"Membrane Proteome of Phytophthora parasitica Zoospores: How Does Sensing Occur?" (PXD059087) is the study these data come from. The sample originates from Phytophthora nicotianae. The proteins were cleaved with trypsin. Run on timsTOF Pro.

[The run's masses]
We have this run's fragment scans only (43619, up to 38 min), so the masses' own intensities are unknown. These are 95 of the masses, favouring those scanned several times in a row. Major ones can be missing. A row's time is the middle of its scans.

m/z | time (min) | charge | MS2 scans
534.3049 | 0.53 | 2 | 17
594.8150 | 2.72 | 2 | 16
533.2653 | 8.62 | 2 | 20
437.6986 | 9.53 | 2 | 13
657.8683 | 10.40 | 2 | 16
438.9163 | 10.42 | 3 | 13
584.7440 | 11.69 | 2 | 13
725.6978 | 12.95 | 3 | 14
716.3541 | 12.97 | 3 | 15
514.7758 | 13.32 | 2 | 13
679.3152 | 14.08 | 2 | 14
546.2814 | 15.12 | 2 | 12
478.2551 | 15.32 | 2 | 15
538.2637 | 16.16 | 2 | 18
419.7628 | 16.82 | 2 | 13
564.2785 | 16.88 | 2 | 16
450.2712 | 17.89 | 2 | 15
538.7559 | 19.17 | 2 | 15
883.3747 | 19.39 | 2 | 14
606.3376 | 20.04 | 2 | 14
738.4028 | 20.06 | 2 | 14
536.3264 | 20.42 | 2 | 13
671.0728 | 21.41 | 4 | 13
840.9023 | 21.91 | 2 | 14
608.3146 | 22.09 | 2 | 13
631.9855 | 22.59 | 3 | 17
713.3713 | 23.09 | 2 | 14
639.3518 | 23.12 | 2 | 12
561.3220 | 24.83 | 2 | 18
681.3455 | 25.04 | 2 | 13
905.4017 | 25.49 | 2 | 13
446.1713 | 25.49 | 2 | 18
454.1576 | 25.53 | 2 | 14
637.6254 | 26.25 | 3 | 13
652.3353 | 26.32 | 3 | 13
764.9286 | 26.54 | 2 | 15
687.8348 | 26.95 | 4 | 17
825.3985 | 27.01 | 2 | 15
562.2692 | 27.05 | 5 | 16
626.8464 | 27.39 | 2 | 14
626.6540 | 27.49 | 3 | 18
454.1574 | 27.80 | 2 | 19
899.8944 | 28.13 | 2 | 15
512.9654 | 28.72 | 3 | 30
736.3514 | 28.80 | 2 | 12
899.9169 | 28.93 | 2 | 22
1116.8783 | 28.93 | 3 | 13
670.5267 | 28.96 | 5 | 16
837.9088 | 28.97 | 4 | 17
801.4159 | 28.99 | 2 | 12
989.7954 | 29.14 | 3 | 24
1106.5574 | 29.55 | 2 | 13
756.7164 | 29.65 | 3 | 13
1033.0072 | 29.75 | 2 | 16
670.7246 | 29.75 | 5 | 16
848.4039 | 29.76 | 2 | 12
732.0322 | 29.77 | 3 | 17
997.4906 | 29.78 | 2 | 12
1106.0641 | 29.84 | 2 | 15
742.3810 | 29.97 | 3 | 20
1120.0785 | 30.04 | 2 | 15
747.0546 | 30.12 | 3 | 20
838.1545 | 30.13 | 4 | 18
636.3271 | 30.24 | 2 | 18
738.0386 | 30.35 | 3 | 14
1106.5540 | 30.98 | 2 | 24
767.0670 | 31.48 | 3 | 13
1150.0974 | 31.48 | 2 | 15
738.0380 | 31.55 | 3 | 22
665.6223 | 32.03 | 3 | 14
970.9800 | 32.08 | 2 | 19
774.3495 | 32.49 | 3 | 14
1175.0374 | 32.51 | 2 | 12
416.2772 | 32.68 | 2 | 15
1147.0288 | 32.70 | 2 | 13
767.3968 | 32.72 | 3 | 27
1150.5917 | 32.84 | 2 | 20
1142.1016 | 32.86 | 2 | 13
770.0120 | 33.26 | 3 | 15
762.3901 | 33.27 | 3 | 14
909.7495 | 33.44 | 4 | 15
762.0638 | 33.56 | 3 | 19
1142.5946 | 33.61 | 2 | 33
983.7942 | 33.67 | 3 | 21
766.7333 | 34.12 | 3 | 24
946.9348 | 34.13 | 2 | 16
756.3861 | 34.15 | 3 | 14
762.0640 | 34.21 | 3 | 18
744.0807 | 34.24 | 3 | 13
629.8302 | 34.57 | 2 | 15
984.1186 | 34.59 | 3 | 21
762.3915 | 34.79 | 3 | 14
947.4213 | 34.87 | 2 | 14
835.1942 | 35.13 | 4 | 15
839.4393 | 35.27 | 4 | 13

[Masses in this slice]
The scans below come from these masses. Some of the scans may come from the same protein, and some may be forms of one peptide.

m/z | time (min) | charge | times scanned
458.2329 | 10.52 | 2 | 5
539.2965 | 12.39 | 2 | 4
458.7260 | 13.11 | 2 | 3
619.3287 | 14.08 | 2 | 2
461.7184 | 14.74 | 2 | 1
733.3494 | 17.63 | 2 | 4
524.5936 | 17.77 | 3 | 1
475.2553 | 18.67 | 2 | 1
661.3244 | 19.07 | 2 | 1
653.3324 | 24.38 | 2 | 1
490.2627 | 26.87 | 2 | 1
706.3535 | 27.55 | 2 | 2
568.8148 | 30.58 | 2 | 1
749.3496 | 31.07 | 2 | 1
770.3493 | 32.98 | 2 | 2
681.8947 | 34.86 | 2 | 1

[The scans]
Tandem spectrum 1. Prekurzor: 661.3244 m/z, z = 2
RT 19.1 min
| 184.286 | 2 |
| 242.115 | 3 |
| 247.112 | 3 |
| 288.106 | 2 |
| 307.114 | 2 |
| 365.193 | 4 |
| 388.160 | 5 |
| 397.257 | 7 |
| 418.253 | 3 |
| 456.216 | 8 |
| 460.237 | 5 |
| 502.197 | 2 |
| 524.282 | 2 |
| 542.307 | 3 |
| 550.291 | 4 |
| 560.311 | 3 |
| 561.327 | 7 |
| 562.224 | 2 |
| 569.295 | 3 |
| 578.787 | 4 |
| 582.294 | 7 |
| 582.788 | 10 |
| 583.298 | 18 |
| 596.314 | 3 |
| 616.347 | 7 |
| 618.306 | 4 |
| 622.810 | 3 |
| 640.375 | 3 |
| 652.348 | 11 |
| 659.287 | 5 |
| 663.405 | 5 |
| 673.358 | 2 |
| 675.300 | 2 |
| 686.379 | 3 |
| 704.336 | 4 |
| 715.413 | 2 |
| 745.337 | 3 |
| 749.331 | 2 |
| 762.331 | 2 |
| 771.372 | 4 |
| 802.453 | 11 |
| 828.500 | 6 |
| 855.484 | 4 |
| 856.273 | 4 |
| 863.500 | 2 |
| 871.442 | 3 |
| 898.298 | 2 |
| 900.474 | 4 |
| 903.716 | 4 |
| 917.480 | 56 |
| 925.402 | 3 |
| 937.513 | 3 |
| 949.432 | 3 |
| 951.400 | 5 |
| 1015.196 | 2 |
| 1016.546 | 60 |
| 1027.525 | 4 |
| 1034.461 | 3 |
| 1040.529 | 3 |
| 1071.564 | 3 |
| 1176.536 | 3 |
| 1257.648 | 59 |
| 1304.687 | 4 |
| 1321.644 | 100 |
Peak labels:
242.115: b3-CH4SO
288.106: b3-H2O
397.257: y3
502.197: b5-H2O
542.307: y4-H2O
550.291: y9-CH4SO²⁺
569.295: b6-CH4SO
582.294: y9²⁺
762.331: b7
802.453: y6
917.480: y7
925.402: b8
1016.546: y8
1321.644: prec
Putative peptide: SAM[+15.9949]VDLEYHLK
Confidence in the match: 0.99
Competing matches: none

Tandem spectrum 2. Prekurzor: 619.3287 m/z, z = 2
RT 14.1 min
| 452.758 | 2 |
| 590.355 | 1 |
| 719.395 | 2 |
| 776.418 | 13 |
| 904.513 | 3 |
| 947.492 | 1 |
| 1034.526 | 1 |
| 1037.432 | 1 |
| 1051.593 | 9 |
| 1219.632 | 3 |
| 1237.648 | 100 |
Peak labels:
452.758: y9²⁺
590.355: y6
719.395: y7
776.418: y8
904.513: y9
947.492: b9
1034.526: b10
1051.593: y10
1237.648: prec
Putative peptide: ADFKGELSVSGK
Confidence in the match: 0.99
Competing matches: none

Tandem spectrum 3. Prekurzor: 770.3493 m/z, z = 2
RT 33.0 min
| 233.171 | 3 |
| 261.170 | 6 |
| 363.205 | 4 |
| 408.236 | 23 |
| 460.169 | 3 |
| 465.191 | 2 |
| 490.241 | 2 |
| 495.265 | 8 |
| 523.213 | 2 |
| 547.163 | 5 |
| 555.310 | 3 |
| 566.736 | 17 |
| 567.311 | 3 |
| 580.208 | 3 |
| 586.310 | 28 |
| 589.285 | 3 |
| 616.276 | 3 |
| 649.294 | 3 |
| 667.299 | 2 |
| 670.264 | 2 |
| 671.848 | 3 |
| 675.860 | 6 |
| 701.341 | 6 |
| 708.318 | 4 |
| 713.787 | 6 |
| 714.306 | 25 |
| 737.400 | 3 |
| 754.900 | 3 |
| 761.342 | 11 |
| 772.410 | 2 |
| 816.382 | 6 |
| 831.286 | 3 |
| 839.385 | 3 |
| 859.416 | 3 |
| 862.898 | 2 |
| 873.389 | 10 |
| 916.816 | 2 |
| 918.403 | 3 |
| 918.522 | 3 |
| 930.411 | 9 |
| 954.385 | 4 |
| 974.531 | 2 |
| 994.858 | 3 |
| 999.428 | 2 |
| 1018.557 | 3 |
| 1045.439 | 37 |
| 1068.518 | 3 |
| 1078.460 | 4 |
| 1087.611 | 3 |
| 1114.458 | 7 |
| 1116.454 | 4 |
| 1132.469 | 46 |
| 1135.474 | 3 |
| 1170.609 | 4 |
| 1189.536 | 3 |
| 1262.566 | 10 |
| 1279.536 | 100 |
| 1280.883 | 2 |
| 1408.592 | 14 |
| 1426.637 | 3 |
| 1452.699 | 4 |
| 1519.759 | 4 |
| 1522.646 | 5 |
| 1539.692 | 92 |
Peak labels:
408.236: b3
495.265: b4
523.213: y9²⁺
566.736: y10²⁺
586.310: y4
649.294: b6-H2O
701.341: y5
761.342: prec-H2O²⁺
873.389: y7
930.411: y8
954.385: b9
1045.439: y9
1114.458: y10-H2O
1132.469: y10
1279.536: y11
1408.592: y12-H2O
1539.692: prec
Putative peptide: IFFSN[+0.9840]GGDDPWQR
Confidence in the match: 0.99
Competing matches: none

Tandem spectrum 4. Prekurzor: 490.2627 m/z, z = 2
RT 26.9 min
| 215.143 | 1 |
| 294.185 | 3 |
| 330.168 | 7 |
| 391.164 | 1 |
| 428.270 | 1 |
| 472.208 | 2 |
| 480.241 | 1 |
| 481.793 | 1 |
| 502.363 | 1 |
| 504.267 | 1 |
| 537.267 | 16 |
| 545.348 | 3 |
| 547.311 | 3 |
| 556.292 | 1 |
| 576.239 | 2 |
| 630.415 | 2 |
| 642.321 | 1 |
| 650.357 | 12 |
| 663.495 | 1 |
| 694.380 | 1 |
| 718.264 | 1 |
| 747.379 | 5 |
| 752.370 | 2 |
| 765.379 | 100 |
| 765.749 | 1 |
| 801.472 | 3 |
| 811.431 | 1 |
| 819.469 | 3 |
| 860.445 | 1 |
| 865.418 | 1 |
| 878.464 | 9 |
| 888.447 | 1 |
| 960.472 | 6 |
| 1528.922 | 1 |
Peak labels:
215.143: b2
294.185: y2
330.168: b3
391.164: internal GADF
480.241: y4
537.267: y5
650.357: y6
747.379: y7-H2O
765.379: y7
860.445: y8-H2O
878.464: y8
Putative peptide: TLDLGADFK
Confidence in the match: 0.99
Competing matches: none

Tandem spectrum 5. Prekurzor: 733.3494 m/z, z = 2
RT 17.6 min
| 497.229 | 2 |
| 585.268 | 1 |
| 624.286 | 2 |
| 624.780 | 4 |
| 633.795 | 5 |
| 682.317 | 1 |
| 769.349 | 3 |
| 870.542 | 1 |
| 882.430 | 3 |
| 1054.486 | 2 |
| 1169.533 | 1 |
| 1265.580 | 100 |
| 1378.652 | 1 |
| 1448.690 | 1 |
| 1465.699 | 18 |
Peak labels:
624.286: y11-H2O²⁺
624.780: y11-NH3²⁺
682.317: y5
769.349: y6
882.430: y7
1054.486: y9
1265.580: y11
1378.652: y12
1465.699: prec
Putative peptide: SIPNGDLSTENYR
Confidence in the match: 0.99
Competing matches: none

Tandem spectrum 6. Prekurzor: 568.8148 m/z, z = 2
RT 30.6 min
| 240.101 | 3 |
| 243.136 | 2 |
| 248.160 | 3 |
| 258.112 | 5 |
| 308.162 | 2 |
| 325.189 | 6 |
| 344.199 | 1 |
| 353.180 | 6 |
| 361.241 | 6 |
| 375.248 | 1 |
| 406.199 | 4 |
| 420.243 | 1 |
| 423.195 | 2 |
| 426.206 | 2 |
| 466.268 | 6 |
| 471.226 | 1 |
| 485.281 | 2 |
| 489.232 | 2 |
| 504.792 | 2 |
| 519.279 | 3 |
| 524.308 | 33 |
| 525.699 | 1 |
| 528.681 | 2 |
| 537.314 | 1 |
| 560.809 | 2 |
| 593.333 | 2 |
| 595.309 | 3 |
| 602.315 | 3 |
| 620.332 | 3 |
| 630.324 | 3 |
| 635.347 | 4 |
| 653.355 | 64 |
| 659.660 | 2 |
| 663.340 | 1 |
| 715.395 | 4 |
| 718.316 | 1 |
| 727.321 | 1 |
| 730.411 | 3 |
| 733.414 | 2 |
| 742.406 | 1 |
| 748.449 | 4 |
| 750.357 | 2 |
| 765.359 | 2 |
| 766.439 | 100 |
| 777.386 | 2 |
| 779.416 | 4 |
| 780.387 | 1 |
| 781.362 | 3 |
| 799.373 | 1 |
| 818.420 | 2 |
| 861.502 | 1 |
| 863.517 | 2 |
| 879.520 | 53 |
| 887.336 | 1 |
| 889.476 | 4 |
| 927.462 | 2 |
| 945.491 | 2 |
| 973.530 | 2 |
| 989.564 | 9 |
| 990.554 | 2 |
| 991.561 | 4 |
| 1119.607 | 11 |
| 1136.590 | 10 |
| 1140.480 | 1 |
Peak labels:
240.101: b2-H2O
243.136: internal LE
248.160: y2
258.112: b2
353.180: b3-H2O
361.241: y3
406.199: internal LEY
466.268: b4-H2O
524.308: y4
595.309: b5-H2O
635.347: y5-H2O
653.355: y5
766.439: y6
861.502: y7-H2O
879.520: y7
889.476: b7
989.564: y8-H2O
990.554: y8-NH3
Putative peptide: EQILEYLTK
Confidence in the match: 0.99
Competing matches: none

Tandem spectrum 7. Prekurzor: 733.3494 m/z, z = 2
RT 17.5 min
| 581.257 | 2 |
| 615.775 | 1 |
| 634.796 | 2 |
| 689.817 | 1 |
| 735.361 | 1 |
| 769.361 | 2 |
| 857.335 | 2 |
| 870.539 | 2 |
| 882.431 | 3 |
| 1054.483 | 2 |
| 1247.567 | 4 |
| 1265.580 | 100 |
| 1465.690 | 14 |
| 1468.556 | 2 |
The same precursor as scan 5 and at about the same time. Recurring here: that scan's y6, y7, y9 and y11.
Peak labels:
581.257: y4
769.361: y6
882.431: y7
1054.483: y9
1247.567: y11-H2O
1265.580: y11
1465.690: prec
Putative peptide: SIPNGDLSTENYR
Confidence in the match: 0.90
Competing matches: none

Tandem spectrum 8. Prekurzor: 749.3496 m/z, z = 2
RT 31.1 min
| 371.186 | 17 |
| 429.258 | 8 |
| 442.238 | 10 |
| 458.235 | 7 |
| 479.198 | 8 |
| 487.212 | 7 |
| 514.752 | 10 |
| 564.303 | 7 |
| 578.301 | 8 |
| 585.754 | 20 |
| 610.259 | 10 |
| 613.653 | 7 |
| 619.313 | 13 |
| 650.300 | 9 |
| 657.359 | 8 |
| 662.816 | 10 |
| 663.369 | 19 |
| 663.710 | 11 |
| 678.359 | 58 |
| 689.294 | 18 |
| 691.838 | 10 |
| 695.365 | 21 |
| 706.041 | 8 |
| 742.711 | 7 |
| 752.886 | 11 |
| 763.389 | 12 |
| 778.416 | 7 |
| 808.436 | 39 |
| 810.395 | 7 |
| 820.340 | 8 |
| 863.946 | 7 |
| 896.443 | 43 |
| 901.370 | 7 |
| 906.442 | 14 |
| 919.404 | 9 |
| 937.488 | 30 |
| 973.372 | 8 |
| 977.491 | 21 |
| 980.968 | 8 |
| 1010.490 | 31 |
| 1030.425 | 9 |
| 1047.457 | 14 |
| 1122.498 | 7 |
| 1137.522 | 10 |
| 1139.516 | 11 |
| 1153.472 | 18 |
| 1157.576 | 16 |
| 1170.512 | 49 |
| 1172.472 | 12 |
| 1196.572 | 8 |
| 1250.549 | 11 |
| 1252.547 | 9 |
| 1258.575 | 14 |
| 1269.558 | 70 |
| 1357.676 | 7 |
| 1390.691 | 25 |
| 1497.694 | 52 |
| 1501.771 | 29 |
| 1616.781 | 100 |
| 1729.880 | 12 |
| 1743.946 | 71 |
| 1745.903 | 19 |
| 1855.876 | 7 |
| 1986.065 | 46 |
Peak labels:
585.754: y10²⁺
678.359: y6
689.294: b6
691.838: y12²⁺
820.340: b7
896.443: y8
919.404: b8
1010.490: y9
1030.425: b10-NH3
1047.457: b10
1153.472: y10-NH3
1170.512: y10
1252.547: y11-NH3
1269.558: y11
1497.694: prec
Putative peptide: DIVC[+57.0215]NSMVGAFER
Confidence in the match: 0.99
Competing matches: none

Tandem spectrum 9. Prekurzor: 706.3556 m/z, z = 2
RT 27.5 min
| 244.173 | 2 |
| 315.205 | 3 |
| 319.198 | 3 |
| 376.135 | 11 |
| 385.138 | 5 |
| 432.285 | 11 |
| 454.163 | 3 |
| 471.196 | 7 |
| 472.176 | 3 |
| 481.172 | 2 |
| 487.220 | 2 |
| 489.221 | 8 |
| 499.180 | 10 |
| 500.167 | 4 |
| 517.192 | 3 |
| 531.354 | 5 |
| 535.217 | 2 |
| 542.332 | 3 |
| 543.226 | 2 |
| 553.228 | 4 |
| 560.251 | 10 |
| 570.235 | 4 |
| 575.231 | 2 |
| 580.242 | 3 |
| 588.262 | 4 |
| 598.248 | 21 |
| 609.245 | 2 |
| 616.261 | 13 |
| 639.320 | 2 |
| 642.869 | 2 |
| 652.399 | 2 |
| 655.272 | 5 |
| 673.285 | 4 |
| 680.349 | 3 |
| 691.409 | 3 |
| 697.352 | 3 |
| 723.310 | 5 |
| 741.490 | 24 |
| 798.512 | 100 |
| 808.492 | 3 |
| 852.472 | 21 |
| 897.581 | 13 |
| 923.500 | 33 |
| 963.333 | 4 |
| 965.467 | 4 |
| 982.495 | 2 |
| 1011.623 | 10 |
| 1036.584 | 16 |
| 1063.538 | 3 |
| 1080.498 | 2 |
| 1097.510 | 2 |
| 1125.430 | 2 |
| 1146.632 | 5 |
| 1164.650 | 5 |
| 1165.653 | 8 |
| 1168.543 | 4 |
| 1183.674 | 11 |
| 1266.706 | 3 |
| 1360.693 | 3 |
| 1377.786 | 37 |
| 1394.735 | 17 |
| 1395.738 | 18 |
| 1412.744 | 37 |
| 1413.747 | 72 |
Peak labels:
315.205: y3
376.135: b3
471.196: b4-H2O
489.221: b4
542.332: y5
543.226: b5-NH3
560.251: b5
697.352: prec-H2O²⁺
723.310: b6
852.472: y7
923.500: y8
1036.584: y9
1080.498: b9-NH3
1097.510: b9
1164.650: y10
1168.543: b10
Putative peptide: C[+57.0215]SQLAYFQVAPK
Confidence in the match: 0.99
Competing matches: none

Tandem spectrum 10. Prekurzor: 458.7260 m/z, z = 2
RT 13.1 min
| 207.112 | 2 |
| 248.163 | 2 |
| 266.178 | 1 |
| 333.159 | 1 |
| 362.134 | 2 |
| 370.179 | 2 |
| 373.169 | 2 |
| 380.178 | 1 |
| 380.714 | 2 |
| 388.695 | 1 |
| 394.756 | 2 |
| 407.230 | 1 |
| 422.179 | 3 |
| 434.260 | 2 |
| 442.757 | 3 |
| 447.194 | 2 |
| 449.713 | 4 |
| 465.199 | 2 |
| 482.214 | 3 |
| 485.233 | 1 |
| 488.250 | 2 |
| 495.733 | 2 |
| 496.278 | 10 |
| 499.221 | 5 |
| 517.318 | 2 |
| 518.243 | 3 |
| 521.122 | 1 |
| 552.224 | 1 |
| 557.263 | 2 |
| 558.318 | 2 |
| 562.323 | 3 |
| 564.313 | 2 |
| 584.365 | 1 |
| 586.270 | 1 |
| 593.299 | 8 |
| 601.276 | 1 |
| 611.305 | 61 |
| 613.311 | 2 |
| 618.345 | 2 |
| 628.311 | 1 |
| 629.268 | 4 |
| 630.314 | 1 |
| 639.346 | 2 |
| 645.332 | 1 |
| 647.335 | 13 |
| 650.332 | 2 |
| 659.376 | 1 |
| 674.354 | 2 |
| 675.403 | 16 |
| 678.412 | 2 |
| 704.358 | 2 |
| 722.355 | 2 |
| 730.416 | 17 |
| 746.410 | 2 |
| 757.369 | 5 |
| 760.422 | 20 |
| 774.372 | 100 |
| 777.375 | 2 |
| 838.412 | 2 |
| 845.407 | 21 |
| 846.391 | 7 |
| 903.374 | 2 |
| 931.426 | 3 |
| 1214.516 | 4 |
Peak labels:
248.163: y2
465.199: internal N[+0.9840]TFT
496.278: y4
593.299: y5-H2O
611.305: y5
774.372: y6
845.407: y7
Putative peptide: AAYN[+0.9840]TFTK
Confidence in the match: 0.99
Competing matches: none

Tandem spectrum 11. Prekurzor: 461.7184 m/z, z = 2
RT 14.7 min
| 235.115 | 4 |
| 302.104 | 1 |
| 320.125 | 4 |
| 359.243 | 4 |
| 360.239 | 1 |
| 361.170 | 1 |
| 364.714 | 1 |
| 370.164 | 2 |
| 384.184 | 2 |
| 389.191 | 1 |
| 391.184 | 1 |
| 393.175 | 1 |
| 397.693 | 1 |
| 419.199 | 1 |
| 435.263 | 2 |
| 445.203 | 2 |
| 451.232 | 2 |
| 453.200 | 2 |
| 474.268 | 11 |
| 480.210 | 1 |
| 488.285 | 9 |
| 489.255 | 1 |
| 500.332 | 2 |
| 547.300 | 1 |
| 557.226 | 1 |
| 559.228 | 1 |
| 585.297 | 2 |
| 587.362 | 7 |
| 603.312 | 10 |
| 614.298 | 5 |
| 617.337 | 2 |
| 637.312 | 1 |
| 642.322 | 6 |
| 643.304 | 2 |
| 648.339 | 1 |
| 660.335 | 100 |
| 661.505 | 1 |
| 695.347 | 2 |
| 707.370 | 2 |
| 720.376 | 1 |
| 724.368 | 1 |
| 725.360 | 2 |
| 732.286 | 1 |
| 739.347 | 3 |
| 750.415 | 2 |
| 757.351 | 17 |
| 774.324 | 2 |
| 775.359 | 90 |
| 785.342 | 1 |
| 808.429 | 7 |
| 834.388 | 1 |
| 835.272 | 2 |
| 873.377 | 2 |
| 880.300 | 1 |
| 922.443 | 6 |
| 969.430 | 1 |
Peak labels:
320.125: b3
359.243: y3
453.200: prec-NH3²⁺
474.268: y4
585.297: y5-H2O
603.312: y5
642.322: y6-H2O
643.304: y6-NH3
660.335: y6
757.351: y7-H2O
775.359: y7
Putative peptide: FDGEDLAR
Confidence in the match: 0.99
Competing matches: none

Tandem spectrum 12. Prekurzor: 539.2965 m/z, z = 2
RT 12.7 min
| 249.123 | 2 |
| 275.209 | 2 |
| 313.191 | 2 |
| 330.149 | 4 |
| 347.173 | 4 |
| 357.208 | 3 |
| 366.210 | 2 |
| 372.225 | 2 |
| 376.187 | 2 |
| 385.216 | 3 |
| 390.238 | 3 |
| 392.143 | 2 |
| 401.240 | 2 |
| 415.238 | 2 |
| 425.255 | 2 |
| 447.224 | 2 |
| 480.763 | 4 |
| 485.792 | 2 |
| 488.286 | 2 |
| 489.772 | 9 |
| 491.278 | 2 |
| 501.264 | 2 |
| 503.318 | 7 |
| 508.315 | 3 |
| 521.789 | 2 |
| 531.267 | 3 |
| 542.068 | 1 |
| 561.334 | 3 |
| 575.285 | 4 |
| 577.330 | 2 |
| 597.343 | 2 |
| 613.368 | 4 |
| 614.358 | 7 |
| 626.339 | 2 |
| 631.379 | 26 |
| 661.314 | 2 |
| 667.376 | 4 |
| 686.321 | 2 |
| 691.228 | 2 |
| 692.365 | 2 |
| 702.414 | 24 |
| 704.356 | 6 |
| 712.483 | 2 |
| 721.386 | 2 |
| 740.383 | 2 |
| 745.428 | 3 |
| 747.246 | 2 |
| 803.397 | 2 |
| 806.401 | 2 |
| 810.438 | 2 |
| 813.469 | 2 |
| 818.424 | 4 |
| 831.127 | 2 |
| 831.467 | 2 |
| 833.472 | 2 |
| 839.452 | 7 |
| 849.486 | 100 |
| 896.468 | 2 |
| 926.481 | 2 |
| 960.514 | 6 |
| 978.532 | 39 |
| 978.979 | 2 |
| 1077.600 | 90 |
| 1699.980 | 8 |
Peak labels:
275.209: y2
313.191: internal AQL
347.173: internal FAQ
372.225: y3-H2O
376.187: b3
390.238: y3
447.224: b4
480.763: y8-H2O²⁺
489.772: y8²⁺
503.318: y4
575.285: b5
613.368: y5-H2O
614.358: y5-NH3
631.379: y5
702.414: y6
803.397: b7
831.467: y7-H2O
849.486: y7
960.514: y8-H2O
978.532: y8
1077.600: prec
Putative peptide: VEFAQLDKK
Confidence in the match: 0.90
Competing matches: none

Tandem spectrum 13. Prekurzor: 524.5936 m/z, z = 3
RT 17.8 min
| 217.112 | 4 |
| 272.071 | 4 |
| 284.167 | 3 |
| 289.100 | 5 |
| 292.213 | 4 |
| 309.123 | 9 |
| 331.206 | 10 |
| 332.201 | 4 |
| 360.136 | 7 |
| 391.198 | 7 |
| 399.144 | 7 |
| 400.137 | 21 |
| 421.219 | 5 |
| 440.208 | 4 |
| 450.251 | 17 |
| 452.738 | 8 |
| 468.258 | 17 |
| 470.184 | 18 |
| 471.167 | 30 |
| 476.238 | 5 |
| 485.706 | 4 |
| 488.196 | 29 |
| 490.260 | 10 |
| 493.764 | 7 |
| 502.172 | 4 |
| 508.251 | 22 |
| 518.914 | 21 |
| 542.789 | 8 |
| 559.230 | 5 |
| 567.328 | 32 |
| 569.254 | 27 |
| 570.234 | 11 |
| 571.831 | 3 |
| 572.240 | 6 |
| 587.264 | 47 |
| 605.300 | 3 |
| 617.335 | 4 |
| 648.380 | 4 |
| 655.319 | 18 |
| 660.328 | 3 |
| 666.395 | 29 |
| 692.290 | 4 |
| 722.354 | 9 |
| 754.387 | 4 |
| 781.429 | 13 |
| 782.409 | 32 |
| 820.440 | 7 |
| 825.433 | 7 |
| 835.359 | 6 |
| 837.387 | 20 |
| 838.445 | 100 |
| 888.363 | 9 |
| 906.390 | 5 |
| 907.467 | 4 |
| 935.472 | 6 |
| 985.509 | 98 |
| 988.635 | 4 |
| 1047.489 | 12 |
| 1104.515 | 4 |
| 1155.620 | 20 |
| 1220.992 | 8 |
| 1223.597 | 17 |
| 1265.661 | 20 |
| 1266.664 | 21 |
Peak labels:
272.071: b2-NH3
284.167: y5²⁺
289.100: b2
360.136: internal C[+57.0215]QA
399.144: b3-H2O
421.219: internal VHPS
450.251: y4-H2O
468.258: y4
470.184: b4-H2O
471.167: b4-NH3
488.196: b4
518.914: prec-NH3³⁺
542.789: y10²⁺
567.328: y5
569.254: b5-H2O
570.234: b5-NH3
587.264: b5
648.380: y6-H2O
666.395: y6
722.354: y13²⁺
781.429: y7
820.440: y8-H2O
838.445: y8
888.363: b8-H2O
906.390: b8
985.509: y9
1104.515: b10
1155.620: y11
1265.661: y12-H2O
1266.664: y12-NH3
Putative peptide: QC[+57.0215]QAVFGDVVHPSK
Confidence in the match: 0.99
Competing matches: none

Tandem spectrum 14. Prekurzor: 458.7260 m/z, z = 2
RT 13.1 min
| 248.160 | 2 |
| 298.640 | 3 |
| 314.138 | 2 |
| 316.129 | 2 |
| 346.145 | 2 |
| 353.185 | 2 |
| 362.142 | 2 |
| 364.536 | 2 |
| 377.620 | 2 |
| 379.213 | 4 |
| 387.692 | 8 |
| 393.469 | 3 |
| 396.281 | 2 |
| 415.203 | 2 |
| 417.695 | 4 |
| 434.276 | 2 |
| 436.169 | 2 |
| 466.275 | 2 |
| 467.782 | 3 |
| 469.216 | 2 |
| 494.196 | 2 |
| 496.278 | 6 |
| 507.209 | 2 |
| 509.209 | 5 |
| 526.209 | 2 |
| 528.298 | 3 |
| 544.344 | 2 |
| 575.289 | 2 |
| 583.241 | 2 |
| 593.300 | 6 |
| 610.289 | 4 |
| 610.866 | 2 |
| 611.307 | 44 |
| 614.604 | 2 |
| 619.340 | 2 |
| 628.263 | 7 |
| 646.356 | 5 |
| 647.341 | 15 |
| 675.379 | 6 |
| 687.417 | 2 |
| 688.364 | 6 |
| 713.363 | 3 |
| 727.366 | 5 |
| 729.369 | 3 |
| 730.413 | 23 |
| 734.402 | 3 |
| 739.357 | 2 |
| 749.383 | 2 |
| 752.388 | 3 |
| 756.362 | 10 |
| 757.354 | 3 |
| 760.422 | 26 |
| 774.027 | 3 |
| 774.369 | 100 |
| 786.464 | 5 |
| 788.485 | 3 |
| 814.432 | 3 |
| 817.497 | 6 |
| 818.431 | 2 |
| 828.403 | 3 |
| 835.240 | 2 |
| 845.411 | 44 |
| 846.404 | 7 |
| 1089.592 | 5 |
Same precursor as scan 10 and at about the same time. Shared peaks include that scan's y2, y4, y5, y6 and y7.
Peak labels:
248.160: y2
387.692: y6²⁺
496.278: y4
593.300: y5-H2O
611.307: y5
756.362: y6-H2O
757.354: y6-NH3
774.369: y6
845.411: y7
Putative peptide: AAYN[+0.9840]TFTK
Confidence in the match: 0.99
Competing matches: none

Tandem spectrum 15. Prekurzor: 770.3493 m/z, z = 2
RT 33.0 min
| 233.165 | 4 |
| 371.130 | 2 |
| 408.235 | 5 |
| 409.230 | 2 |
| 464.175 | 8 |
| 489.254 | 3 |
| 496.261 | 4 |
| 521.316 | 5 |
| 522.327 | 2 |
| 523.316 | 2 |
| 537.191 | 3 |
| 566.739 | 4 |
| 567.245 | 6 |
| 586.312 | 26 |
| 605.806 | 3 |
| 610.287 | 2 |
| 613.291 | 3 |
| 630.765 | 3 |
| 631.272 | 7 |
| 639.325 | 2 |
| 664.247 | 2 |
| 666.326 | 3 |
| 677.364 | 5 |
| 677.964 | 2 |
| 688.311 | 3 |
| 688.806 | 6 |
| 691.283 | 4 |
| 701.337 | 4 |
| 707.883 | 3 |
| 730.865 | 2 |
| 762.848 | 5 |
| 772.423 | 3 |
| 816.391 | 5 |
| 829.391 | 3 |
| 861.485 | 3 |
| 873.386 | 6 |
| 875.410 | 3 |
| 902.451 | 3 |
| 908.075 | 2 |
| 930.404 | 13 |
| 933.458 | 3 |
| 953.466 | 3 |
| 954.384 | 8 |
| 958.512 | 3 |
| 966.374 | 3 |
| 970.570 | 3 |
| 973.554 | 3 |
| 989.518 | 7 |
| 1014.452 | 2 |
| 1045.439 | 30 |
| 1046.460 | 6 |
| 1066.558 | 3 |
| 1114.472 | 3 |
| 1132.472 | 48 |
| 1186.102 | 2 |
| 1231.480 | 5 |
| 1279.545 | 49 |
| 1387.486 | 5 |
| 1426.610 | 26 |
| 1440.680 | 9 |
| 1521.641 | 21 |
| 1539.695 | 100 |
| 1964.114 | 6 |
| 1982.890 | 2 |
The same precursor as scan 3 and at about the same time. The peaks in common include that scan's y4, y5, y7, y8, y9, y10, y10²⁺ and y11.
Peak labels:
233.165: a2
408.235: b3
489.254: y3
566.739: y10²⁺
567.245: y10²⁺ 13C
586.312: y4
610.287: b5
631.272: y11-H2O²⁺
701.337: y5
873.386: y7
930.404: y8
954.384: b9
1045.439: y9
1114.472: y10-H2O
1132.472: y10
1279.545: y11
1426.610: y12
1539.695: prec
Putative peptide: IFFSN[+0.9840]GGDDPWQR
Confidence in the match: 0.99
Competing matches: none

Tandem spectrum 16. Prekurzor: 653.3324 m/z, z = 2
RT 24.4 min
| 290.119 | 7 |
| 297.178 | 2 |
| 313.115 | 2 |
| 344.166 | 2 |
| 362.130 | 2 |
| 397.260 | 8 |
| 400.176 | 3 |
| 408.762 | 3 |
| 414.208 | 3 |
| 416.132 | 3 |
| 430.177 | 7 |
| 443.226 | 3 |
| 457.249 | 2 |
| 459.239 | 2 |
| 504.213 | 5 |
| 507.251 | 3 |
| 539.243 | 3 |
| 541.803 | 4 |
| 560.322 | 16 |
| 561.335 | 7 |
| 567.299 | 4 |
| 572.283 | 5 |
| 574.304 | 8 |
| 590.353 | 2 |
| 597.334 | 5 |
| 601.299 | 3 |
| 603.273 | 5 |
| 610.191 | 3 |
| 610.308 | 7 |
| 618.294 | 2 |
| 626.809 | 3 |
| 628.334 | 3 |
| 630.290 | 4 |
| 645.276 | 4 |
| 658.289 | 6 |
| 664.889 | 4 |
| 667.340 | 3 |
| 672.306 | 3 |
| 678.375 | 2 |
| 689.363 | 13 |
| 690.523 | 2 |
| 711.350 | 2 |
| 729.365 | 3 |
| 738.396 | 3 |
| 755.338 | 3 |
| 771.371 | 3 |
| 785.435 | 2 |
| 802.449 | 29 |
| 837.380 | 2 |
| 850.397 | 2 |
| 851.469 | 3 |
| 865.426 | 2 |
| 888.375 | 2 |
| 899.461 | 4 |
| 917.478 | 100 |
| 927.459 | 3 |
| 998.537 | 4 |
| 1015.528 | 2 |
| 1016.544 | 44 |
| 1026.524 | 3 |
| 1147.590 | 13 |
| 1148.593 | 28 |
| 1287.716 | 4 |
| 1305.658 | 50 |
Compared with scan 1, this peptide measures about 15.98 Da lighter. Recurring here: that scan's y3, y6, y7 and y8. Shifted by that mass, divided by the ion's charge: scan 1's y9²⁺ to 574.304.
Peak labels:
290.119: b3
397.260: y3
430.177: internal EYH
459.239: y7²⁺
504.213: b5
560.322: y4
574.304: y9²⁺
601.299: y10-NH3²⁺
689.363: y5
785.435: y6-NH3
802.449: y6
899.461: y7-H2O
917.478: y7
998.537: y8-H2O
1016.544: y8
1147.590: y9
1305.658: prec
Putative peptide: SAMVDLEYHLK
Confidence in the match: 0.99
Competing matches: none

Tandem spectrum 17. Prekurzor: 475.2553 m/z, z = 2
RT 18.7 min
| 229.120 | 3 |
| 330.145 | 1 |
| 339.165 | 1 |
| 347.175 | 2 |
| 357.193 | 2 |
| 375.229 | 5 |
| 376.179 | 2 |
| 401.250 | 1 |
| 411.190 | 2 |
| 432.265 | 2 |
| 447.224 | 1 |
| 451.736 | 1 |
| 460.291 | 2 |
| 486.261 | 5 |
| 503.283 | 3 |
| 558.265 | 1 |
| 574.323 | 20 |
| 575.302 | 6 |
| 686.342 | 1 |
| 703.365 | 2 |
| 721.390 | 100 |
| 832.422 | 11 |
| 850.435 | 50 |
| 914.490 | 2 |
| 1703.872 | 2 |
Relative to scan 12, the neutral mass is about 128.08 Da lighter. Shared peaks include that scan's b4. Moved by the same mass: that scan's y4 to 375.229 (y3 here), y6 to 574.323 (y5 here), y7 to 721.390 (y6 here), y8 to 850.435 (y7 here).
Peak labels:
229.120: b2
347.175: internal FAQ
375.229: y3
447.224: b4
486.261: y4-NH3
503.283: y4
558.265: b5-NH3
574.323: y5
721.390: y6
832.422: y7-H2O
850.435: y7
Putative peptide: VEFAQLDK
Confidence in the match: 0.99
Competing matches: none

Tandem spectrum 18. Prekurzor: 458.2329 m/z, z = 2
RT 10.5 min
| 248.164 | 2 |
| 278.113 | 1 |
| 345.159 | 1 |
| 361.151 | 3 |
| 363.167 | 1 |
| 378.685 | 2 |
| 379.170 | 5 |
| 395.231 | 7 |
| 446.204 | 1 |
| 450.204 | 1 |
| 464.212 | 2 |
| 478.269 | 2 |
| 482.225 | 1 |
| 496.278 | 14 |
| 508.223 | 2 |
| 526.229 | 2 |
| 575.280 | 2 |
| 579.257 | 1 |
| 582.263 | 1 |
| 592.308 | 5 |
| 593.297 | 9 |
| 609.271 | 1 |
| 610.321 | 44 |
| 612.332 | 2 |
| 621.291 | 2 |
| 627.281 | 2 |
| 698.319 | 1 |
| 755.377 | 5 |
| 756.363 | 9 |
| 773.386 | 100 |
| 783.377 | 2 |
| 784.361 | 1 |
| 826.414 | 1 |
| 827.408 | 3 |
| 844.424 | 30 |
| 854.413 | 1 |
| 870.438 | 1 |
Relative to scan 10, the neutral mass is about 0.99 Da lighter. Recurring here: scan 10's y2 and y4. Moved by the same mass: scan 10's y5 to 610.321, y6 to 773.386, y7 to 844.424.
Peak labels:
248.164: y2
278.113: internal YN
345.159: internal NTF-H2O
363.167: internal NTF
378.685: y6-NH3²⁺
395.231: y3
450.204: internal AYNT
478.269: y4-H2O
496.278: y4
526.229: internal YNTF
592.308: y5-H2O
593.297: y5-NH3
610.321: y5
755.377: y6-H2O
756.363: y6-NH3
773.386: y6
826.414: y7-H2O
844.424: y7
Putative peptide: AAYNTFTK
Confidence in the match: 0.99
Competing matches: none

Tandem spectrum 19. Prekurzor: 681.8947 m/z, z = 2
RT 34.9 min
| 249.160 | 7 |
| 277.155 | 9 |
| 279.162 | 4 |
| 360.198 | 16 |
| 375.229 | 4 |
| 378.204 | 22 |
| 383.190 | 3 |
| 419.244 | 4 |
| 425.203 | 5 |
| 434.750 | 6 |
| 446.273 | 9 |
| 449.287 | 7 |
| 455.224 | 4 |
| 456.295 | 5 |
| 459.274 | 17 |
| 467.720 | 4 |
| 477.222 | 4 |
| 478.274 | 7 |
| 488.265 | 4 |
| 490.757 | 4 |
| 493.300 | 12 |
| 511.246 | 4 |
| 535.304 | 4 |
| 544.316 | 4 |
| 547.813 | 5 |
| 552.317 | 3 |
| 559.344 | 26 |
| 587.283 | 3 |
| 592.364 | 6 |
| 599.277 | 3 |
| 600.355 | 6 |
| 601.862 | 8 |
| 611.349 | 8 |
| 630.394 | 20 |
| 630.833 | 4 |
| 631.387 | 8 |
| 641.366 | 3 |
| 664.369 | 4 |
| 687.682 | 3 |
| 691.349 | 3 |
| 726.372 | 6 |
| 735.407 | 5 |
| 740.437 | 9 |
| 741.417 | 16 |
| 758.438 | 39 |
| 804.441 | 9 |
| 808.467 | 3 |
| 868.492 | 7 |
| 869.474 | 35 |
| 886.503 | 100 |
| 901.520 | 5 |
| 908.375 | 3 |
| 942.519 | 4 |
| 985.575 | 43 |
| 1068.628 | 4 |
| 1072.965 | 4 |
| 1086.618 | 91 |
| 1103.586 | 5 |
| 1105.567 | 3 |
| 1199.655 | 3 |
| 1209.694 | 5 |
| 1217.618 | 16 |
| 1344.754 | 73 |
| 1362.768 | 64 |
Peak labels:
249.160: a2
277.155: b2
360.198: b3-H2O
375.229: y3
378.204: b3
434.750: y8-H2O²⁺
535.304: y10-NH3²⁺
559.344: y5
600.355: y11²⁺
630.394: y6
740.437: y7-H2O
741.417: y7-NH3
758.438: y7
804.441: b7
868.492: y8-H2O
869.474: y8-NH3
886.503: y8
985.575: y9
1086.618: y10
1103.586: b10
1362.768: prec
Putative peptide: YLTVQQALADLK
Confidence in the match: 0.90
Competing matches: none

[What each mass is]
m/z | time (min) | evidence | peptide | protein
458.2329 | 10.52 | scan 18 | AAYNTFTK | Lipid-binding serum glycoprotein N-terminal domain-containing protein (W2HC04)
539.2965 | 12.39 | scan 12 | VEFAQLDKK | Lipid-binding serum glycoprotein N-terminal domain-containing protein (W2HC04)
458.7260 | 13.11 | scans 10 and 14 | AAYN[+0.9840]TFTK | Lipid-binding serum glycoprotein N-terminal domain-containing protein (W2HC04)
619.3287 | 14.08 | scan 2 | ADFKGELSVSGK | Lipid-binding serum glycoprotein N-terminal domain-containing protein (W2HC04)
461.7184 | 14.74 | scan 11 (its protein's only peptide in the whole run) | FDGEDLAR | RIB43A with coiled-coils protein 2 (W2IHT1) (rests on one peptide)
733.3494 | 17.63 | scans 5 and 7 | SIPNGDLSTENYR | Uncharacterized protein (W2N3T8)
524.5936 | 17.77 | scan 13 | QC[+57.0215]QAVFGDVVHPSK | Uncharacterized protein (W2N3T8)
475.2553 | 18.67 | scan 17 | VEFAQLDK | Lipid-binding serum glycoprotein N-terminal domain-containing protein (W2HC04)
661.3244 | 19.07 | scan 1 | SAM[+15.9949]VDLEYHLK | Uncharacterized protein (W2N3T8)
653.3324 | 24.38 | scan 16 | SAMVDLEYHLK | Uncharacterized protein (W2N3T8)
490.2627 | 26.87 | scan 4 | TLDLGADFK | Lipid-binding serum glycoprotein N-terminal domain-containing protein (W2HC04)
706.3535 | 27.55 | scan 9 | C[+57.0215]SQLAYFQVAPK | Uncharacterized protein (W2N3T8)
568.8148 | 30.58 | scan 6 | EQILEYLTK | Uncharacterized protein (W2N3T8)
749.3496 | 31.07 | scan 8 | DIVC[+57.0215]NSMVGAFER | Uncharacterized protein (W2N3T8)
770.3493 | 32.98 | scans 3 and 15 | IFFSN[+0.9840]GGDDPWQR | Uncharacterized protein (W2N3T8)
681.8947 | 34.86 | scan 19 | YLTVQQALADLK | Uncharacterized protein (W2N3T8)

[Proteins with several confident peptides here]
- Scans 1, 3, 5, 6, 7, 8, 9, 13, 15, 16 and 19: 8 peptides of Uncharacterized protein (L914_11243, W2N3T8). These scans cover residues 124-148, 275-287, 336-347, 353-377, 396-408 and 450-458 of its 543 residues.
- Scans 2, 4, 10, 12, 14, 17 and 18: 5 peptides of Lipid-binding serum glycoprotein N-terminal domain-containing protein (L914_04475, W2HC04). These scans cover residues 111-127, 130-138 and 268-275 of its 321 residues.